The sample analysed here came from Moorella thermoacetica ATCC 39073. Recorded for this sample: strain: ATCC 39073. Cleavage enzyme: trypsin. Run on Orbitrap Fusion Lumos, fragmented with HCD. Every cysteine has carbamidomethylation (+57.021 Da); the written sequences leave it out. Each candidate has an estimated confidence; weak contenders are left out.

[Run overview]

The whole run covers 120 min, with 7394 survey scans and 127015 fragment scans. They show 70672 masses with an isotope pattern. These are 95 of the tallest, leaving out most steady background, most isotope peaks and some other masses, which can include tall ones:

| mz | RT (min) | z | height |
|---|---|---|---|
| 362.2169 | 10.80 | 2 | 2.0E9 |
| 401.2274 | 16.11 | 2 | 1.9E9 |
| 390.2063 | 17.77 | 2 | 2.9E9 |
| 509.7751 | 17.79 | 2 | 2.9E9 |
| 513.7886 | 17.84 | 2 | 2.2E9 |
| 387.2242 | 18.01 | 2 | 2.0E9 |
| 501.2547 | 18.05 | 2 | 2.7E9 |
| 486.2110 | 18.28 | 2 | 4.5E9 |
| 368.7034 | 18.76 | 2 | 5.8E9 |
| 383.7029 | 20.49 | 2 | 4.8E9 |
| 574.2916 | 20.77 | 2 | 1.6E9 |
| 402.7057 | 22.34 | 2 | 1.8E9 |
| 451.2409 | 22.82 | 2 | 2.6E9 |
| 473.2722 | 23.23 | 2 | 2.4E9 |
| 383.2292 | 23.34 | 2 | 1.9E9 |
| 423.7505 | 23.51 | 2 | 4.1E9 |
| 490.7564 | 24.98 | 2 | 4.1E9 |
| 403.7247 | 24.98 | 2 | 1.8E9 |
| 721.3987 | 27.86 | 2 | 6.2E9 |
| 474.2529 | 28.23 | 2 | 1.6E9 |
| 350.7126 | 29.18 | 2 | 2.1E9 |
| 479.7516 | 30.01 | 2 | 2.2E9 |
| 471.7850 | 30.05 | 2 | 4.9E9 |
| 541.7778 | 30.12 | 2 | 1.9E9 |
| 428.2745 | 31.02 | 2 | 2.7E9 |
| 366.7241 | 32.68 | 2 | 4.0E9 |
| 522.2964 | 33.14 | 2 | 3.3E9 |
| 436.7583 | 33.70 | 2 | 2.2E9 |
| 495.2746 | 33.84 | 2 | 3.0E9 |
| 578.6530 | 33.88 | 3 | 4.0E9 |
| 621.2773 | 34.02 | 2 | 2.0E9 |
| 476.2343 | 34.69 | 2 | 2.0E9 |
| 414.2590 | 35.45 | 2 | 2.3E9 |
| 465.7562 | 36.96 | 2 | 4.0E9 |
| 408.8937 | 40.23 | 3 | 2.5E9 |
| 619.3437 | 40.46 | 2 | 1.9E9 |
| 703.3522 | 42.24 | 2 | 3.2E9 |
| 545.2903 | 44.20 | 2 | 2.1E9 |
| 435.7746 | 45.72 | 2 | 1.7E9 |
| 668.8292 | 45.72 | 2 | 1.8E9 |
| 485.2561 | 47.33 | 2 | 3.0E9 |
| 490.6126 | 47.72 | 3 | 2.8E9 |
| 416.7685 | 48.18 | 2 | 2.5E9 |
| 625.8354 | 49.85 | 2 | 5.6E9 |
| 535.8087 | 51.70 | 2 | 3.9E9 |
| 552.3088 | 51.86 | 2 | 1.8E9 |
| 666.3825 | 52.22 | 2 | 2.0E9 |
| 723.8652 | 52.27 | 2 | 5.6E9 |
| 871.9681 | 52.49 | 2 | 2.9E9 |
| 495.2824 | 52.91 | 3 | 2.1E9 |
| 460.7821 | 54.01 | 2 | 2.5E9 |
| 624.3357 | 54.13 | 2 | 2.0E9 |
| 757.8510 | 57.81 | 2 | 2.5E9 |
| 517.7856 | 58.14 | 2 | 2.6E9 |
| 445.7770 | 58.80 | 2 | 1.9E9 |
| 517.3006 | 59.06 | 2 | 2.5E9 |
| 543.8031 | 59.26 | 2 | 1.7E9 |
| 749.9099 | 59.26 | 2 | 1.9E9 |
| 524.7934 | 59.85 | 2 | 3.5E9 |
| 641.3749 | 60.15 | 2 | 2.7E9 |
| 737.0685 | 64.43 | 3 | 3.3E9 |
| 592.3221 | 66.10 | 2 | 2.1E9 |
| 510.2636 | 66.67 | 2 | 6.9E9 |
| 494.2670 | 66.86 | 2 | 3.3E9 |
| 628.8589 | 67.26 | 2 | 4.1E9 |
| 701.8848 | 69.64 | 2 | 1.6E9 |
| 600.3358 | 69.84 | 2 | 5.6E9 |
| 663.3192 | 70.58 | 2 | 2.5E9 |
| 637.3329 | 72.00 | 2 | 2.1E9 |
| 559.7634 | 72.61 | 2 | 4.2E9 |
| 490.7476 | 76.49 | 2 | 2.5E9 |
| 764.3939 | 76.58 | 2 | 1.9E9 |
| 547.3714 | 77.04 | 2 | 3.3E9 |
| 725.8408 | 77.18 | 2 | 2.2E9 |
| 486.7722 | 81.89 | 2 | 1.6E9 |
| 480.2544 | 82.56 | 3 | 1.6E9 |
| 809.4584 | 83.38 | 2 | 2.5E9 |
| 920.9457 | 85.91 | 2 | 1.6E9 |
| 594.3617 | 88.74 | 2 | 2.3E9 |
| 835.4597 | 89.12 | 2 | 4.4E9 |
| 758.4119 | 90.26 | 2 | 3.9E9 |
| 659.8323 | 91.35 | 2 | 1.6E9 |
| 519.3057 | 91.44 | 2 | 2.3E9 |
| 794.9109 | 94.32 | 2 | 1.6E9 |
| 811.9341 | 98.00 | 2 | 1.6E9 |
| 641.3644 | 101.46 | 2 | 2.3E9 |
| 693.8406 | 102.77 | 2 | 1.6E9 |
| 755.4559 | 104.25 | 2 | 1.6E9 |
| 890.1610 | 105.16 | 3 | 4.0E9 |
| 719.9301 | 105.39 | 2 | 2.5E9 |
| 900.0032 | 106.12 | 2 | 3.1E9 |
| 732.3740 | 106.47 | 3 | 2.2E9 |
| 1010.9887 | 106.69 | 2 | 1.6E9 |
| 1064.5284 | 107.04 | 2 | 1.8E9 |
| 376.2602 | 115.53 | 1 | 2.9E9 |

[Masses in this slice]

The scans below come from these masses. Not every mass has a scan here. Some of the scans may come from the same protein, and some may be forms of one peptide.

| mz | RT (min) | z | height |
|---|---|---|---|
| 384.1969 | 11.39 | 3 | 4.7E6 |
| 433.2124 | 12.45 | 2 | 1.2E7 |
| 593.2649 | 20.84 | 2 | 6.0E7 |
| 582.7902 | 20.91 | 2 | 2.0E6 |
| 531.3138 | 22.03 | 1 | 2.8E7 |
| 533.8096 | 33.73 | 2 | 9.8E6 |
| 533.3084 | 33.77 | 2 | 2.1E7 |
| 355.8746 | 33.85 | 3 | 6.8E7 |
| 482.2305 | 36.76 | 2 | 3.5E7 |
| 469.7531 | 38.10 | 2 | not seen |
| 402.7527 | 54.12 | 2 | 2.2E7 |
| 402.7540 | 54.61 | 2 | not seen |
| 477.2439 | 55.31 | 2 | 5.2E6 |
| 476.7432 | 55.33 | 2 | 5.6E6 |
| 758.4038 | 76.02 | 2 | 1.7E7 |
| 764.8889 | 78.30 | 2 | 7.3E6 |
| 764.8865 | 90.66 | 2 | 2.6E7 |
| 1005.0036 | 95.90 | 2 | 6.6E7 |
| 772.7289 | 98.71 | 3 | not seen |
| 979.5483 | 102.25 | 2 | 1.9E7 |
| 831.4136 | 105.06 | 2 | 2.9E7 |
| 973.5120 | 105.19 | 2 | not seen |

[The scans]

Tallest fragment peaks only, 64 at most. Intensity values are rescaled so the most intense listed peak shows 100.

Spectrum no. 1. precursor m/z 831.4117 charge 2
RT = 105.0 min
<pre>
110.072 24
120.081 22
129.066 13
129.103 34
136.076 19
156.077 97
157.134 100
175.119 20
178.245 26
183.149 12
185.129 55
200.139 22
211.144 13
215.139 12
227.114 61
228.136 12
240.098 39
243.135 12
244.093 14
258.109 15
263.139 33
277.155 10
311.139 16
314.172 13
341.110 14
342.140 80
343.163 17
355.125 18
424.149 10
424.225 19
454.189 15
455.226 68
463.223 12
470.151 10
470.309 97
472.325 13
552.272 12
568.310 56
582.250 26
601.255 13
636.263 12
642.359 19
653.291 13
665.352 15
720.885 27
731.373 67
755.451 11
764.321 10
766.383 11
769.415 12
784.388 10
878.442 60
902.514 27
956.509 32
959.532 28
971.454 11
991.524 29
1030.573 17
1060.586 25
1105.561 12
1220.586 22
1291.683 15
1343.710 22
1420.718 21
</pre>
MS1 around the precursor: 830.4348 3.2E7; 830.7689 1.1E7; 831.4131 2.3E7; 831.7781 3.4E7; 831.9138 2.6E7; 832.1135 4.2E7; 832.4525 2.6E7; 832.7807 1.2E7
First choice: ALEQDNLFYIIDAH - 0.99
From: Uncharacterized protein (Moth_0670, Q2RKP4)
Fragment assignments:
| m/z | ion |
|---|---|
| 110.072 | imm H |
| 120.081 | imm F |
| 136.076 | imm Y |
| 156.077 | y1+ |
| 157.134 | a2+ |
| 185.129 | b2+ |
| 200.139 | NL-CO internal |
| 215.139 | LE-CO internal |
| 227.114 | y2+ |
| 228.136 | NL internal |
| 240.098 | EQ-H2O internal |
| 243.135 | LE internal |
| 244.093 | QD internal |
| 258.109 | EQ internal |
| 277.155 | YI internal |
| 311.139 | FY internal |
| 314.172 | b3+ |
| 342.140 | y3+ |
| 343.163 | DNL internal |
| 424.225 | b4-H2O+ |
| 455.226 | y4+ |
| 568.310 | y5+ |
| 653.291 | b6-H2O+ |
| 731.373 | y6+ |
| 784.388 | b7+ |
| 878.442 | y7+ |
| 991.524 | y8+ |
| 1105.561 | y9+ |
| 1220.586 | y10+ |

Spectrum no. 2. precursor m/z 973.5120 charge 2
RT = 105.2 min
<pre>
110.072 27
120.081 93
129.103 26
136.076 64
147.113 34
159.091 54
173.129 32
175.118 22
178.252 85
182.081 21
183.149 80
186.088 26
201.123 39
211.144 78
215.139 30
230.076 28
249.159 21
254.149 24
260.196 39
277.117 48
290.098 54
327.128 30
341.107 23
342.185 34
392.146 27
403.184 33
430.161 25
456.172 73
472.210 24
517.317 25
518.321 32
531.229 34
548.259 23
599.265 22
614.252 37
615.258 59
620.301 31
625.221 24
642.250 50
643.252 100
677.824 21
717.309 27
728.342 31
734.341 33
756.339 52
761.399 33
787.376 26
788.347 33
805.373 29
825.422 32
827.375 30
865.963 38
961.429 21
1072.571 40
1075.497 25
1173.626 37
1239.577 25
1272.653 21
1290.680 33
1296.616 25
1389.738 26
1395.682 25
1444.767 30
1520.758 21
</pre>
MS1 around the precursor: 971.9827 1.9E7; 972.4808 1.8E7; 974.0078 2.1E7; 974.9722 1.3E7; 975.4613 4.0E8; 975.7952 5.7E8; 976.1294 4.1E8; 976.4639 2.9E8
First choice: SSDLVTAVTPLLEEGTWK - 0.85; something unlisted - 0.15
From: Uncharacterized protein (Moth_0670, Q2RKP4)
Fragment assignments:
| m/z | ion |
|---|---|
| 129.103 | y1-H2O+ |
| 147.113 | y1+ |
| 159.091 | imm W |
| 290.098 | b3+ |
| 403.184 | b4+ |
| 620.301 | y5+ |
| 1072.571 | y9+ |
| 1173.626 | y10+ |
| 1444.767 | y13+ |

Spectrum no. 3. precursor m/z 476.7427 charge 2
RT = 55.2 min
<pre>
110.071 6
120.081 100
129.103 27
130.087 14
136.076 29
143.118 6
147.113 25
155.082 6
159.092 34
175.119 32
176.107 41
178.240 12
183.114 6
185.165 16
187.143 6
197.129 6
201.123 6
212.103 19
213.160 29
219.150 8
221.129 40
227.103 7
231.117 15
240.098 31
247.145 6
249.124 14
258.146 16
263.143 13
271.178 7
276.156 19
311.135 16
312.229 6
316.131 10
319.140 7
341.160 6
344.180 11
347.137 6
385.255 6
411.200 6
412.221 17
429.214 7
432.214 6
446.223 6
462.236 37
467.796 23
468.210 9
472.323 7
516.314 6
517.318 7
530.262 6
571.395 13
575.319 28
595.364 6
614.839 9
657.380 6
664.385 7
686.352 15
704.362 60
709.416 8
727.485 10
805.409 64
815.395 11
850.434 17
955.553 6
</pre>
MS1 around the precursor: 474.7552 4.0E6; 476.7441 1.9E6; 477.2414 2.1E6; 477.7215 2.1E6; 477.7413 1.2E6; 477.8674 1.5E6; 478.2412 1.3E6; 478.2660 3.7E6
First choice: FTELWEK - 0.99
From: Uncharacterized protein (Moth_0654, Q2RKQ7)
Fragment assignments:
| m/z | ion |
|---|---|
| 120.081 | imm F |
| 129.103 | y1-H2O+ |
| 130.087 | y1-NH3+ |
| 147.113 | y1+ |
| 159.092 | imm W |
| 221.129 | a2+ |
| 249.124 | b2+ |
| 258.146 | y2-H2O+ |
| 276.156 | y2+ |
| 316.131 | WE internal |
| 344.180 | TEL internal |
| 411.200 | ELW-H2O internal |
| 429.214 | ELW internal |
| 462.236 | y3+ |
| 530.262 | TELW internal |
| 575.319 | y4+ |
| 686.352 | y5-H2O+ |
| 704.362 | y5+ |
| 805.409 | y6+ |

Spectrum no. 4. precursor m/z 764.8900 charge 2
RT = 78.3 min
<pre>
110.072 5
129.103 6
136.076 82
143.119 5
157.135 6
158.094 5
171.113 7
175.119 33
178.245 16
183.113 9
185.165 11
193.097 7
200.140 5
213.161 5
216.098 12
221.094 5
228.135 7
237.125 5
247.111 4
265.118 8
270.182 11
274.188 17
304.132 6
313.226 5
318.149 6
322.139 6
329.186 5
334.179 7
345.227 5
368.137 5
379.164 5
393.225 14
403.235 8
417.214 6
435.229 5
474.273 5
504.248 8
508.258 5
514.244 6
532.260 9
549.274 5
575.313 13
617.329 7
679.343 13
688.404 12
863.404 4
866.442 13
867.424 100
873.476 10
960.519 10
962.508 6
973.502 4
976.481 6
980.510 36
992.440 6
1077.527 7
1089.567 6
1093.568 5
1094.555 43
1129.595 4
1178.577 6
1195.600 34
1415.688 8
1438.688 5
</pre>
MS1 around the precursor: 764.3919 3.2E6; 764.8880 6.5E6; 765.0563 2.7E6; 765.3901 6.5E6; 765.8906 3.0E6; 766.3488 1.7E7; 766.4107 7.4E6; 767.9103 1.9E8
First choice: LGYTDLTSFEQVR - 0.99
From: Glutamate synthase domain-containing protein (MOOR_11160, A0A1J5JIJ0, Neomoorella thermoacetica)
Fragment assignments:
| m/z | ion |
|---|---|
| 136.076 | imm Y |
| 143.119 | a2+ |
| 158.094 | y1-NH3+ |
| 171.113 | b2+ |
| 175.119 | y1+ |
| 274.188 | y2+ |
| 304.132 | GYT-H2O internal |
| 322.139 | GYT internal |
| 334.179 | b3+ |
| 417.214 | b4-H2O+ |
| 435.229 | b4+ |
| 504.248 | FEQV internal |
| 866.442 | y7+ |
| 962.508 | y8-NH3+ |
| 1077.527 | y9-NH3+ |
| 1094.555 | y9+ |
| 1178.577 | y10-NH3+ |
| 1195.600 | y10+ |
| 1415.688 | y12+ |

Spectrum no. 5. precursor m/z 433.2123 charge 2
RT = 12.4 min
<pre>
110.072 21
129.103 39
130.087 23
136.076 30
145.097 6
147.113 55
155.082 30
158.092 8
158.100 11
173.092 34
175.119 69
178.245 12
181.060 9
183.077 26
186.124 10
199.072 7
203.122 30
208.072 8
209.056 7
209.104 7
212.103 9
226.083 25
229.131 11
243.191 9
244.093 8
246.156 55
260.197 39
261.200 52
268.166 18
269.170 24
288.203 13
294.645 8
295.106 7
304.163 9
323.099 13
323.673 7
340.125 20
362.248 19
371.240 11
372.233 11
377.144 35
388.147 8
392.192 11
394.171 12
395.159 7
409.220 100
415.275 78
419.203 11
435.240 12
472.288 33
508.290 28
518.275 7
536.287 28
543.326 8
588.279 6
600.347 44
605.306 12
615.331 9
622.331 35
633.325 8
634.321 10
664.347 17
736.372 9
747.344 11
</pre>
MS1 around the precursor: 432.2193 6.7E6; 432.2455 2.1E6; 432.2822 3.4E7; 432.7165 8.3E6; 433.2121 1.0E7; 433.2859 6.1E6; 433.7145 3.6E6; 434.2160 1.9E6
First choice: ENNVYAR - 0.99
From: Uncharacterized protein (Moth_0670, Q2RKP4)
Fragment assignments:
| m/z | ion |
|---|---|
| 136.076 | imm Y |
| 158.092 | y1-NH3+ |
| 175.119 | y1+ |
| 226.083 | b2-H2O+ |
| 229.131 | y2-NH3+ |
| 244.093 | b2+ |
| 246.156 | y2+ |
| 340.125 | b3-H2O+ |
| 392.192 | y3-NH3+ |
| 409.220 | y3+ |
| 508.290 | y4+ |
| 605.306 | y5-NH3+ |
| 622.331 | y5+ |
| 736.372 | y6+ |

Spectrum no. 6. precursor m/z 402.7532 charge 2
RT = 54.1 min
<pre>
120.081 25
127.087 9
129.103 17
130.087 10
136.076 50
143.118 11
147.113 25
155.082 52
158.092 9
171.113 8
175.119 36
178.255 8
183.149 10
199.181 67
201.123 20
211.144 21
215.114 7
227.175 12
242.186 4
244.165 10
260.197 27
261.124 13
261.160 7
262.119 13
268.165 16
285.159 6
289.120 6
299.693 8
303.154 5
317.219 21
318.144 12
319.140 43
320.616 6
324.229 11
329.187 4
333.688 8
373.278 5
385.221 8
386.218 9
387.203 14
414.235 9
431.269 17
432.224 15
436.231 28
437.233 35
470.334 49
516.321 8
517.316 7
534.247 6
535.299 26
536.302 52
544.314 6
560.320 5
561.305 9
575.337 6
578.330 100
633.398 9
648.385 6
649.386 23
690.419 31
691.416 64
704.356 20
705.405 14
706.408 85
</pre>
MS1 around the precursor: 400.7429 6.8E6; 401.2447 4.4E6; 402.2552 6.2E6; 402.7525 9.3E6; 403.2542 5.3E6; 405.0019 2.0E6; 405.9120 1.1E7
First choice: LLFNGIK - 0.99
From: Uncharacterized protein (Moth_0670, Q2RKP4)
Fragment assignments:
| m/z | ion |
|---|---|
| 120.081 | imm F |
| 129.103 | y1-H2O+ |
| 130.087 | y1-NH3+ |
| 147.113 | y1+ |
| 199.181 | a2+ |
| 227.175 | b2+ |
| 242.186 | y2-H2O+ |
| 260.197 | y2+ |
| 285.159 | NGI internal |
| 317.219 | y3+ |
| 319.140 | FNG internal |
| 414.235 | y4-NH3+ |
| 432.224 | LFNG internal |
| 561.305 | y5-NH3+ |
| 578.330 | y5+ |
| 691.416 | y6+ |
Probable co-eluting peptide: LGYPLLK [z=2] - b2+ 171.113, y3+ 373.278, y4+ 470.334, b5+ 544.314, y5+ 633.398, y6+ 690.419

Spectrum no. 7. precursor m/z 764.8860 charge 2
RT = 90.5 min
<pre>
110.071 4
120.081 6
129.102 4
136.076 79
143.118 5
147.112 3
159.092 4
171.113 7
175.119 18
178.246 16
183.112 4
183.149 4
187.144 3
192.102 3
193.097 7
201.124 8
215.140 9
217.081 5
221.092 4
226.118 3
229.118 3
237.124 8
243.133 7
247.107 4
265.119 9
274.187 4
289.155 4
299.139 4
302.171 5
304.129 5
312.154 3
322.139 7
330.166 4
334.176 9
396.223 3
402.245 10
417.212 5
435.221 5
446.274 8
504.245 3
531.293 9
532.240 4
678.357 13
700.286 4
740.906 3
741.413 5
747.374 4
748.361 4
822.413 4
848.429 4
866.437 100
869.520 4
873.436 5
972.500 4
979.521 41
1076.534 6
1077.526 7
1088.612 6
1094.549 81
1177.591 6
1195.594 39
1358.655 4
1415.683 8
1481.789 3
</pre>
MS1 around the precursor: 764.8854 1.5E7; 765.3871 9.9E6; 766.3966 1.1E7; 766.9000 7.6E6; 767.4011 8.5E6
Same precursor as scan 4, but 12 min later. The peaks in common include scan 4's b3+, b4+, y1+, y2+, y7+, y9+, y10+ and y12+.
First choice: LGYTDLTSFEQVR - 0.99
From: Glutamate synthase domain-containing protein (MOOR_11160, A0A1J5JIJ0, Neomoorella thermoacetica)
Fragment assignments:
| m/z | ion |
|---|---|
| 120.081 | imm F |
| 136.076 | imm Y |
| 143.118 | a2+ |
| 171.113 | b2+ |
| 175.119 | y1+ |
| 187.144 | LT-CO internal |
| 193.097 | GY-CO internal |
| 201.124 | DL-CO internal |
| 215.140 | LT internal |
| 217.081 | TD internal |
| 221.092 | GY internal |
| 229.118 | DL internal |
| 237.124 | YT-CO internal |
| 247.107 | YT-H2O internal |
| 265.119 | YT internal |
| 274.187 | y2+ |
| 302.171 | LTS internal |
| 304.129 | GYT-H2O internal |
| 312.154 | TDL-H2O internal |
| 322.139 | GYT internal |
| 330.166 | TDL internal |
| 334.176 | b3+ |
| 402.245 | y3+ |
| 417.212 | b4-H2O+ |
| 435.221 | b4+ |
| 504.245 | FEQV internal |
| 531.293 | y4+ |
| 532.240 | b5-H2O+ |
| 678.357 | y5+ |
| 747.374 | y6-H2O+ |
| 748.361 | y6-NH3+ |
| 848.429 | y7-H2O+ |
| 866.437 | y7+ |
| 979.521 | y8+ |
| 1076.534 | y9-H2O+ |
| 1077.526 | y9-NH3+ |
| 1094.549 | y9+ |
| 1177.591 | y10-H2O+ |
| 1195.594 | y10+ |
| 1358.655 | y11+ |
| 1415.683 | y12+ |

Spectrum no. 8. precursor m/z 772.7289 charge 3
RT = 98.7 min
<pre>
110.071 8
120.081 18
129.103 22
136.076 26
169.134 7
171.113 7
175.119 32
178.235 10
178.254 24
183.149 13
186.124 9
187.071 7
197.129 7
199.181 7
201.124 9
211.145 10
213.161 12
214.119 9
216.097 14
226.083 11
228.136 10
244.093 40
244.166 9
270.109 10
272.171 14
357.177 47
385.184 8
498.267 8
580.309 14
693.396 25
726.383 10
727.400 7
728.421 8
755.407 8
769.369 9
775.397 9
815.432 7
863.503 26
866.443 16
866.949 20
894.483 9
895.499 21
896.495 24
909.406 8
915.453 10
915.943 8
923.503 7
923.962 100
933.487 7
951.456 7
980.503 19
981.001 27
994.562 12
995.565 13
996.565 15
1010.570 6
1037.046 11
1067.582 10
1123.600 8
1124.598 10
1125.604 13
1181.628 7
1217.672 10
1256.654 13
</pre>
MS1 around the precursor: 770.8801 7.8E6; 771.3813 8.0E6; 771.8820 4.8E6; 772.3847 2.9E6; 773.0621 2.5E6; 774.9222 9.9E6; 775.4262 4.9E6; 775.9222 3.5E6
First choice: IKNEYLENMNGFGILYIER - 0.90
From: Uncharacterized protein (Moth_0670, Q2RKP4)
Fragment assignments:
| m/z | ion |
|---|---|
| 120.081 | imm F |
| 136.076 | imm Y |
| 175.119 | y1+ |
| 580.309 | y4+ |
| 693.396 | y5+ |
| 769.369 | y13-H2O++ |
| 863.503 | y7+ |
| 1010.570 | y8+ |
| 1067.582 | y9+ |
| 1181.628 | y10+ |

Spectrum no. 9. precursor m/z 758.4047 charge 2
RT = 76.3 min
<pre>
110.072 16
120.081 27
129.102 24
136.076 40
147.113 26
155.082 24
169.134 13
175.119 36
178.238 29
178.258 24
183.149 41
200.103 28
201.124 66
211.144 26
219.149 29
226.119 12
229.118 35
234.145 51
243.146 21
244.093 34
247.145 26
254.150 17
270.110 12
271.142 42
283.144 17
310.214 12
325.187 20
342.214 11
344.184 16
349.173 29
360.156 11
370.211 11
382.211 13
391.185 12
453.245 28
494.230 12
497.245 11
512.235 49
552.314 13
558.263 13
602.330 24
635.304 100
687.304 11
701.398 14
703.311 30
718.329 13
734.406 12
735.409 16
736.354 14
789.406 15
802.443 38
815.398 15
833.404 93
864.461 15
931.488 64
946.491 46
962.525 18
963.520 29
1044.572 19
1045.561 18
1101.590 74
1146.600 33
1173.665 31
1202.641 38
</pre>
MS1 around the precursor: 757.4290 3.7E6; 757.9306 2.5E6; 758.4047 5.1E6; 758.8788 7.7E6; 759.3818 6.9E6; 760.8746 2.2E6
First choice: GAAAVTVIPTPFDEK - 0.99
From: Uncharacterized protein (Moth_0670, Q2RKP4)
Fragment assignments:
| m/z | ion |
|---|---|
| 120.081 | imm F |
| 129.102 | y1-H2O+ |
| 147.113 | y1+ |
| 200.103 | b3+ |
| 243.146 | a4+ |
| 271.142 | b4+ |
| 310.214 | VIP internal |
| 342.214 | a5+ |
| 360.156 | PFD internal |
| 370.211 | b5+ |
| 391.185 | y3+ |
| 453.245 | b6-H2O+ |
| 552.314 | b7-H2O+ |
| 635.304 | y5+ |
| 687.304 | PTPFDE internal |
| 736.354 | y6+ |
| 815.398 | y7-H2O+ |
| 833.404 | y7+ |
| 946.491 | y8+ |
| 1045.561 | y9+ |
| 1146.600 | y10+ |
Probable co-eluting peptide: AGDATGLETVLNEAR [z=2] - y1+ 175.119, b3+ 244.093, y5+ 602.330, y6+ 701.398, y7+ 802.443, y8+ 931.488, y9+ 1044.572, y10+ 1101.590, y11+ 1202.641

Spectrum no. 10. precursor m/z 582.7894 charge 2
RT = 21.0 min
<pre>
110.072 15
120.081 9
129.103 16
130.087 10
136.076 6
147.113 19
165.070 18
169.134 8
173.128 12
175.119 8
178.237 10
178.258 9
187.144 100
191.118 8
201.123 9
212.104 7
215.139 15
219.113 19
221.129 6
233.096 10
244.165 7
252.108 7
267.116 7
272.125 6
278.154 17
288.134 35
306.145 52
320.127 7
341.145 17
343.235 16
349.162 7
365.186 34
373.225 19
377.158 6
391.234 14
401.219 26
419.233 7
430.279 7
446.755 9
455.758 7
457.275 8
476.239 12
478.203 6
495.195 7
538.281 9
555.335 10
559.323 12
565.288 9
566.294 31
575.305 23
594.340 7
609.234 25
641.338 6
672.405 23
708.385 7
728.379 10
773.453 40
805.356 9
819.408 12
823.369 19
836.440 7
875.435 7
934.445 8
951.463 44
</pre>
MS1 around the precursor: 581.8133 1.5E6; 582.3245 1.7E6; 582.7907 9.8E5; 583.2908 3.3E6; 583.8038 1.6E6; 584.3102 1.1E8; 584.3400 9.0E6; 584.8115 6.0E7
First choice: STTFSPYHPK - 0.90
From: Fructose-bisphosphate aldolase (Moth_0474, Q2RL85)
Fragment assignments:
| m/z | ion |
|---|---|
| 110.072 | imm H |
| 120.081 | imm F |
| 129.103 | y1-H2O+ |
| 130.087 | y1-NH3+ |
| 136.076 | imm Y |
| 147.113 | y1+ |
| 244.165 | y2+ |
| 272.125 | b3-H2O+ |
| 641.338 | y5+ |
| 728.379 | y6+ |
| 875.435 | y7+ |

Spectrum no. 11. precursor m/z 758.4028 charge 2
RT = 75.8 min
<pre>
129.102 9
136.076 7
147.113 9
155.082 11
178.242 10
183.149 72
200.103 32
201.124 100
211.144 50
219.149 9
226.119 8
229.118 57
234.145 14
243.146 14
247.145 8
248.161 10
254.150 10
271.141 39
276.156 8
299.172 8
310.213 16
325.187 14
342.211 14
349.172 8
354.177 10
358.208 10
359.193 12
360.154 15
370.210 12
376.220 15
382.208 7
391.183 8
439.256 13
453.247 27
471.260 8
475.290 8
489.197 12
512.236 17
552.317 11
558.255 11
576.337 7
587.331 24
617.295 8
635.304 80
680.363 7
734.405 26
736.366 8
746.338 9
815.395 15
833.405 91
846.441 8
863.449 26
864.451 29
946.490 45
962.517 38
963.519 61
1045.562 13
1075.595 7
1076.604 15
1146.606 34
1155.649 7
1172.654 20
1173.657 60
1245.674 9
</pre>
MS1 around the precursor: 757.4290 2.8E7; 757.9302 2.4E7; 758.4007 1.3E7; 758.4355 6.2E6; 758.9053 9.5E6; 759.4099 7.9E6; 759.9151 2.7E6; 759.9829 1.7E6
The same precursor as scan 9. The peaks in common include scan 9's b5+, y1+, y3+, y5+, y7+, y8+, y9+ and y10+.
First choice: GAAAVTVIPTPFDEK - 0.90
From: Uncharacterized protein (Moth_0670, Q2RKP4)
Fragment assignments:
| m/z | ion |
|---|---|
| 129.102 | y1-H2O+ |
| 147.113 | y1+ |
| 200.103 | b3+ |
| 243.146 | a4+ |
| 271.141 | b4+ |
| 276.156 | y2+ |
| 310.213 | VIP internal |
| 360.154 | PFD internal |
| 370.210 | b5+ |
| 391.183 | y3+ |
| 453.247 | b6-H2O+ |
| 471.260 | b6+ |
| 489.197 | PFDE internal |
| 552.317 | b7-H2O+ |
| 558.255 | PTPFD internal |
| 617.295 | y5-H2O+ |
| 635.304 | y5+ |
| 815.395 | y7-H2O+ |
| 833.405 | y7+ |
| 946.490 | y8+ |
| 1045.562 | y9+ |
| 1146.606 | y10+ |
| 1245.674 | y11+ |
Probable co-eluting peptide: DILPIVEGTTVQTK [z=2] - b2+ 229.118, y2+ 248.161, y3+ 376.220, b4+ 439.256, y4+ 475.290, y5+ 576.337, y7+ 734.405, y8+ 863.449, y9+ 962.517, y10+ 1075.595, y11+ 1172.654

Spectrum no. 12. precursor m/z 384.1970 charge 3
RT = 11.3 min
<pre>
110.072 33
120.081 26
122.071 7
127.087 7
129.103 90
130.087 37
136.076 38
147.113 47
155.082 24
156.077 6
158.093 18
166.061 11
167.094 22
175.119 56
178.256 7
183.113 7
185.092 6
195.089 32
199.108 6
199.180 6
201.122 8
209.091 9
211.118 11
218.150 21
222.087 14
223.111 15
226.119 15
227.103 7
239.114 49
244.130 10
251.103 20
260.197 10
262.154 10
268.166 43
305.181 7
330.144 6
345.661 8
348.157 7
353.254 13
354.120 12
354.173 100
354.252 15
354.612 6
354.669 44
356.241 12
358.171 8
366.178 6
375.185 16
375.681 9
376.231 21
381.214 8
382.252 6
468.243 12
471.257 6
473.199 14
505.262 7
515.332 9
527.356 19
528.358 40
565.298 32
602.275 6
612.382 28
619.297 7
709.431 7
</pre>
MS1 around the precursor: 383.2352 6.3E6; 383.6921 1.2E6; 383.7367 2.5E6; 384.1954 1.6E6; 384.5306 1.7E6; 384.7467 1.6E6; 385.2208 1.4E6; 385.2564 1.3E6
First choice: LDKNDPSYAK - 0.99
From: Uncharacterized protein (Moth_0670, Q2RKP4)
Fragment assignments:
| m/z | ion |
|---|---|
| 129.103 | y1-H2O+ |
| 130.087 | y1-NH3+ |
| 136.076 | imm Y |
| 147.113 | y1+ |
| 201.122 | a2+ |
| 218.150 | y2+ |
| 381.214 | y3+ |
| 468.243 | y4+ |
| 471.257 | b4+ |
| 565.298 | y5+ |

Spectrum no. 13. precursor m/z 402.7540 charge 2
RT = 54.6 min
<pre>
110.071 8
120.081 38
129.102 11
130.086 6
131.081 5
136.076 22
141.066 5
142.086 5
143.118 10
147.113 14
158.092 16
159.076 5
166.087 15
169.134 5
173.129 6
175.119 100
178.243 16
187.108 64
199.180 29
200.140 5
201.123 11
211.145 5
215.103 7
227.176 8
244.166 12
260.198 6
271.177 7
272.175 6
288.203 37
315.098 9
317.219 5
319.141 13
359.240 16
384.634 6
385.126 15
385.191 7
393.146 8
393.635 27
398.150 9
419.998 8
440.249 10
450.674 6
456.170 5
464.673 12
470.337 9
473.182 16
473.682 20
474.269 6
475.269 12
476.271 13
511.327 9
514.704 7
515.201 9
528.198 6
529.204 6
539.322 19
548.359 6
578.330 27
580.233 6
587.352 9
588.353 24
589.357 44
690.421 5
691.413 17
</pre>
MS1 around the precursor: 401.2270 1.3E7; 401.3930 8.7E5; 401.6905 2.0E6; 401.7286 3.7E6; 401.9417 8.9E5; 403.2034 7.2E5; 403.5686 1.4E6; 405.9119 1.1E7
The same precursor as scan 6. The peaks in common include that scan's b2+, y1+, y2+, y3+, y5+ and y6+.
First choice: LLFNGIK - 0.99
From: Uncharacterized protein (Moth_0670, Q2RKP4)
Fragment assignments:
| m/z | ion |
|---|---|
| 120.081 | imm F |
| 129.102 | y1-H2O+ |
| 130.086 | y1-NH3+ |
| 147.113 | y1+ |
| 199.180 | a2+ |
| 227.176 | b2+ |
| 260.198 | y2+ |
| 317.219 | y3+ |
| 578.330 | y5+ |
| 691.413 | y6+ |

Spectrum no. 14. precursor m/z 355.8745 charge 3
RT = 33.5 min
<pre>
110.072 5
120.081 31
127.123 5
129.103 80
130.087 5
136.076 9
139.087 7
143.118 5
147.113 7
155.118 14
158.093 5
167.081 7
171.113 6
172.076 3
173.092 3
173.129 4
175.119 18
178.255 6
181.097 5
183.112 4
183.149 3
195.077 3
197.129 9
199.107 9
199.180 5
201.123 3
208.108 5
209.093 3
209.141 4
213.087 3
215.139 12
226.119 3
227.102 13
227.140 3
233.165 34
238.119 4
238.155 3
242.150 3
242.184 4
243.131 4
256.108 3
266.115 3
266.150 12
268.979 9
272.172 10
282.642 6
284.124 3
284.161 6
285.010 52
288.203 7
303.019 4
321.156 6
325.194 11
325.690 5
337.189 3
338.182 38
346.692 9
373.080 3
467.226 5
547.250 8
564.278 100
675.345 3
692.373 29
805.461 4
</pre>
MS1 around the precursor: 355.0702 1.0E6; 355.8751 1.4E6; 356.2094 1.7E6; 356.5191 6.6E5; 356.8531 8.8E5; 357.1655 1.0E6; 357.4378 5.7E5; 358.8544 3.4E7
First choice: LFIKPEYR - 0.99
From: Uncharacterized protein (Moth_0670, Q2RKP4)
Fragment assignments:
| m/z | ion |
|---|---|
| 120.081 | imm F |
| 136.076 | imm Y |
| 158.093 | y1-NH3+ |
| 175.119 | y1+ |
| 199.107 | PE-CO internal |
| 209.093 | PE-H2O internal |
| 227.102 | PE internal |
| 233.165 | a2+ |
| 242.184 | IK internal |
| 282.642 | y4++ |
| 321.156 | y2-NH3+ |
| 338.182 | y2+ |
| 346.692 | y5++ |
| 467.226 | y3+ |
| 547.250 | y4-NH3+ |
| 564.278 | y4+ |
| 675.345 | y5-NH3+ |
| 692.373 | y5+ |
| 805.461 | y6+ |

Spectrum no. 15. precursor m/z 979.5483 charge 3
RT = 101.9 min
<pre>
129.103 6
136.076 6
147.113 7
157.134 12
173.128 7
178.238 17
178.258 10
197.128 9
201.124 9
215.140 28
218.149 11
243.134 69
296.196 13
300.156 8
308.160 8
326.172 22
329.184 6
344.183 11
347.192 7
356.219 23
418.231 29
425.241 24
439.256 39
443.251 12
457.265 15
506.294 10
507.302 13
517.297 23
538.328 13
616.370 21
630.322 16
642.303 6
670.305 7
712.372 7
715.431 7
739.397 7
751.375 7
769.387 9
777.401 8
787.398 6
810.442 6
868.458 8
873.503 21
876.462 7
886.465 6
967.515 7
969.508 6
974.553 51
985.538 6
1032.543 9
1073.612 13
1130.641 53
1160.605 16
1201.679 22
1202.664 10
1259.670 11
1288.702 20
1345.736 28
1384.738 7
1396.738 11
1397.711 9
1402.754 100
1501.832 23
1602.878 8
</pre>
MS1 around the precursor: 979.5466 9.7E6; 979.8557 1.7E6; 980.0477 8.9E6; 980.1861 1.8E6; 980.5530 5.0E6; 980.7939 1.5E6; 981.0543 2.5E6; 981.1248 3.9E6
First choice: no peptide assigned
Seems to contain ions of: IELTVGGSAGVTGTVVVAEAK [z=2] - y1+ 147.113, y2+ 218.149, b2+ 243.134, y3+ 347.192, b3+ 356.219, y4+ 418.231, b4+ 457.265, y5+ 517.297, y6+ 616.370, y7+ 715.431, y9+ 873.503, y10+ 974.553, y12+ 1130.641, y13+ 1201.679, y15+ 1345.736, y16+ 1402.754, y18+ 1602.878

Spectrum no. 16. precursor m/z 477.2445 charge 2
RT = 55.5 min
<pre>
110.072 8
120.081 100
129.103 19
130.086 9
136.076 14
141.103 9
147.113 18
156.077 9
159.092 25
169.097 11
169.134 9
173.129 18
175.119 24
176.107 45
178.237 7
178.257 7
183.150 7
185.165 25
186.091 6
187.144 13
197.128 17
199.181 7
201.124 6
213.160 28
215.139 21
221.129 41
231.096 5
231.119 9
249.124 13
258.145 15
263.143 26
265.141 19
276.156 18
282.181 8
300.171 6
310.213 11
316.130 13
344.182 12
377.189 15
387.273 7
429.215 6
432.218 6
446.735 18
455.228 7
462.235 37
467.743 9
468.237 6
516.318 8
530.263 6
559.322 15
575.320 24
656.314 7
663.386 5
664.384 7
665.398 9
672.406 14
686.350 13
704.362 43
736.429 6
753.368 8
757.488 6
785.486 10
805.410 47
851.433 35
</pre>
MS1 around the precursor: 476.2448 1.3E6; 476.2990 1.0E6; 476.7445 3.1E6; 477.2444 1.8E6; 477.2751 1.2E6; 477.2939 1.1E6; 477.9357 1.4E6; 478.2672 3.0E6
First choice: FTELWEK at M+1 - 0.99
From: Uncharacterized protein (Moth_0654, Q2RKQ7)
Fragment assignments:
| m/z | ion |
|---|---|
| 120.081 | imm F |
| 129.103 | y1-H2O+ |
| 130.086 | y1-NH3+ |
| 147.113 | y1+ |
| 159.092 | imm W |
| 221.129 | a2+ |
| 231.096 | TE internal |
| 249.124 | b2+ |
| 258.145 | y2-H2O+ |
| 276.156 | y2+ |
| 300.171 | LW internal |
| 316.130 | WE internal |
| 344.182 | TEL internal |
| 429.215 | ELW internal |
| 462.235 | y3+ |
| 467.743 | precursor-H2O++ |
| 530.263 | TELW internal |
| 575.320 | y4+ |
| 686.350 | y5-H2O+ |
| 704.362 | y5+ |
| 805.410 | y6+ |

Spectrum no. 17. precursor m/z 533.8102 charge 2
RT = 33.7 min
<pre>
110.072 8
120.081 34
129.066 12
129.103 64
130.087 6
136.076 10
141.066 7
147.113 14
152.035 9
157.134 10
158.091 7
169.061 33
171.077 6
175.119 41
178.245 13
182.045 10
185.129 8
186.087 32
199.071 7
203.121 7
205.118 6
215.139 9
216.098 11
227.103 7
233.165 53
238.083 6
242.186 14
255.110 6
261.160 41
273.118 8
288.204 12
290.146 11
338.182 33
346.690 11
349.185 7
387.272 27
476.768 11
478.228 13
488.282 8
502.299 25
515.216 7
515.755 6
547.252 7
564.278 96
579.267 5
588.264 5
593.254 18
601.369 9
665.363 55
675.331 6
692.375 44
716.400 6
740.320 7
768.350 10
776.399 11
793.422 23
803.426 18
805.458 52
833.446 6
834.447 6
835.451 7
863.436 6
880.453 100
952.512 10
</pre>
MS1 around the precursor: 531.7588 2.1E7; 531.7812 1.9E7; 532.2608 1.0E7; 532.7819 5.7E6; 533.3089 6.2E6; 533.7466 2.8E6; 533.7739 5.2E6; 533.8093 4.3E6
First choice: LFIKPEYR at M+1 - 0.99
From: Uncharacterized protein (Moth_0670, Q2RKP4)
Fragment assignments:
| m/z | ion |
|---|---|
| 120.081 | imm F |
| 136.076 | imm Y |
| 158.091 | y1-NH3+ |
| 175.119 | y1+ |
| 233.165 | a2+ |
| 261.160 | b2+ |
| 338.182 | y2+ |
| 346.690 | y5++ |
| 476.768 | y7++ |
| 547.252 | y4-NH3+ |
| 564.278 | y4+ |
| 692.375 | y5+ |
| 805.458 | y6+ |

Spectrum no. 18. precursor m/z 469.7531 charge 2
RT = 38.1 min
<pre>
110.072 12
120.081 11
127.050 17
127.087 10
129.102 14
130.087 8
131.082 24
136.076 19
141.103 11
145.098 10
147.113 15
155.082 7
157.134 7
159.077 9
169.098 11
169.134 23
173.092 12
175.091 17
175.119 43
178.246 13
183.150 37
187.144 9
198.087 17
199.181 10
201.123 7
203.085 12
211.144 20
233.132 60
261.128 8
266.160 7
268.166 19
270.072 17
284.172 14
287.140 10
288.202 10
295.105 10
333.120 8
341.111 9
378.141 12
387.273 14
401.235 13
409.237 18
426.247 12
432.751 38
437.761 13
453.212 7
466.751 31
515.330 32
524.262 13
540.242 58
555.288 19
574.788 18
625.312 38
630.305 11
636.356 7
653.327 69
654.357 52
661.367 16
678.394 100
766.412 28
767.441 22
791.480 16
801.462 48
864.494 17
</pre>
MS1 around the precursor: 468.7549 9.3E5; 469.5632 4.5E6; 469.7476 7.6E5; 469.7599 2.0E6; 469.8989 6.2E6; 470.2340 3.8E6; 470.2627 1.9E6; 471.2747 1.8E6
First choice: ATILSYDR - 0.99
From: Uncharacterized protein (Moth_0654, Q2RKQ7)
Fragment assignments:
| m/z | ion |
|---|---|
| 136.076 | imm Y |
| 145.098 | a2+ |
| 155.082 | b2-H2O+ |
| 173.092 | b2+ |
| 175.119 | y1+ |
| 268.166 | b3-H2O+ |
| 453.212 | y3+ |
| 540.242 | y4+ |
| 653.327 | y5+ |
| 766.412 | y6+ |
Probable co-eluting peptide: M(ox)IYQVLR [z=2] - b2+ 261.128, y2+ 288.202, y3+ 387.273, y4+ 515.330, y5+ 678.394, y6+ 791.480

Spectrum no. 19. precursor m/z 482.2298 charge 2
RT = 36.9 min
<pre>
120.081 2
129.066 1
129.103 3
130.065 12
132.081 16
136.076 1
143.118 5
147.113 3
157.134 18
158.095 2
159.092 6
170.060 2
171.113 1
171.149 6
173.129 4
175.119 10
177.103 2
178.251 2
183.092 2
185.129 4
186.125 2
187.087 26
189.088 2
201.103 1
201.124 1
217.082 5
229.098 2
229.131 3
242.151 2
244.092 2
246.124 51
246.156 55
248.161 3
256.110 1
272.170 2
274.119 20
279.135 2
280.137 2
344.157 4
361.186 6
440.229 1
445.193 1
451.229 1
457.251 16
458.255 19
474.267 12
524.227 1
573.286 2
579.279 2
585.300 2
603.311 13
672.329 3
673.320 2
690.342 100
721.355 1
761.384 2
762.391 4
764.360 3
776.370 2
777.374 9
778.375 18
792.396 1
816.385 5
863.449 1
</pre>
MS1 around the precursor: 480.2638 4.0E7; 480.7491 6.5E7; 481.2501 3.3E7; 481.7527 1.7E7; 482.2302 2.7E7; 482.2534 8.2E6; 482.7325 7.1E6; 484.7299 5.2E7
First choice: SWSEIDAR - 0.98
From: Uncharacterized protein (Moth_0670, Q2RKP4)
Fragment assignments:
| m/z | ion |
|---|---|
| 158.095 | y1-NH3+ |
| 159.092 | imm W |
| 175.119 | y1+ |
| 189.088 | SE-CO internal |
| 217.082 | SE internal |
| 229.131 | y2-NH3+ |
| 246.124 | a2+ |
| 246.156 | y2+ |
| 256.110 | b2-H2O+ |
| 274.119 | b2+ |
| 344.157 | y3-NH3+ |
| 361.186 | y3+ |
| 445.193 | SEID internal |
| 474.267 | y4+ |
| 585.300 | y5-H2O+ |
| 603.311 | y5+ |
| 672.329 | y6-H2O+ |
| 673.320 | y6-NH3+ |
| 690.342 | y6+ |

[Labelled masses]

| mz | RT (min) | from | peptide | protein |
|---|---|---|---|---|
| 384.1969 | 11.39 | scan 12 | LDKNDPSYAK | Uncharacterized protein (Q2RKP4) |
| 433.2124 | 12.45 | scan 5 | ENNVYAR | Uncharacterized protein (Q2RKP4) |
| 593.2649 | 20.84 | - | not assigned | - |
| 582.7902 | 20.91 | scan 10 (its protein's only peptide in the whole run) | STTFSPYHPK | Fructose-bisphosphate aldolase (Q2RL85) (rests on one peptide) |
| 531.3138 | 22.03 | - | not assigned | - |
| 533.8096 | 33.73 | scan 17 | LFIKPEYR at M+1 | Uncharacterized protein (Q2RKP4) |
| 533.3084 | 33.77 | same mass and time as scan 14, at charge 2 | LFIKPEYR | Uncharacterized protein (Q2RKP4) |
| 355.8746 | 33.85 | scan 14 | LFIKPEYR | Uncharacterized protein (Q2RKP4) |
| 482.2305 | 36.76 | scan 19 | SWSEIDAR | Uncharacterized protein (Q2RKP4) |
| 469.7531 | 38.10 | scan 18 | ATILSYDR | Uncharacterized protein (Q2RKQ7) |
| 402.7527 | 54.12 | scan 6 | LLFNGIK | Uncharacterized protein (Q2RKP4) |
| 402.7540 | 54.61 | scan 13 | LLFNGIK | Uncharacterized protein (Q2RKP4) |
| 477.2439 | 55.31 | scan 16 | FTELWEK at M+1 | Uncharacterized protein (Q2RKQ7) |
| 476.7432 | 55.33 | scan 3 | FTELWEK | Uncharacterized protein (Q2RKQ7) |
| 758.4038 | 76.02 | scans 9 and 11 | GAAAVTVIPTPFDEK | Uncharacterized protein (Q2RKP4) |
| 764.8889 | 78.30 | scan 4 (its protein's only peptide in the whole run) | LGYTDLTSFEQVR | Glutamate synthase domain-containing protein (A0A1J5JIJ0) (rests on one peptide) |
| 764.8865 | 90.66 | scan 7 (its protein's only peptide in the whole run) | LGYTDLTSFEQVR | Glutamate synthase domain-containing protein (A0A1J5JIJ0) (rests on one peptide) |
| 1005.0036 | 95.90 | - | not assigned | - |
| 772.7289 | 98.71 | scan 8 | IKNEYLENMNGFGILYIER | Uncharacterized protein (Q2RKP4) |
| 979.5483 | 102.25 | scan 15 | not assigned | - |
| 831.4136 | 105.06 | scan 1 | ALEQDNLFYIIDAH | Uncharacterized protein (Q2RKP4) |
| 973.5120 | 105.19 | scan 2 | SSDLVTAVTPLLEEGTWK | Uncharacterized protein (Q2RKP4) |

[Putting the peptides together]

- Scans 1, 2, 5, 6, 8, 9, 11, 12, 13, 14, 17 and 19: 9 peptides of Uncharacterized protein (Moth_0670, Q2RKP4). These scans cover residues 6-12, 60-67, 83-141, 160-174, 179-188 and 208-214 of its 218 residues.
- Scans 3, 16 and 18: 2 peptides of Uncharacterized protein (Moth_0654, Q2RKQ7). These scans cover residues 53-67 of its 122 residues.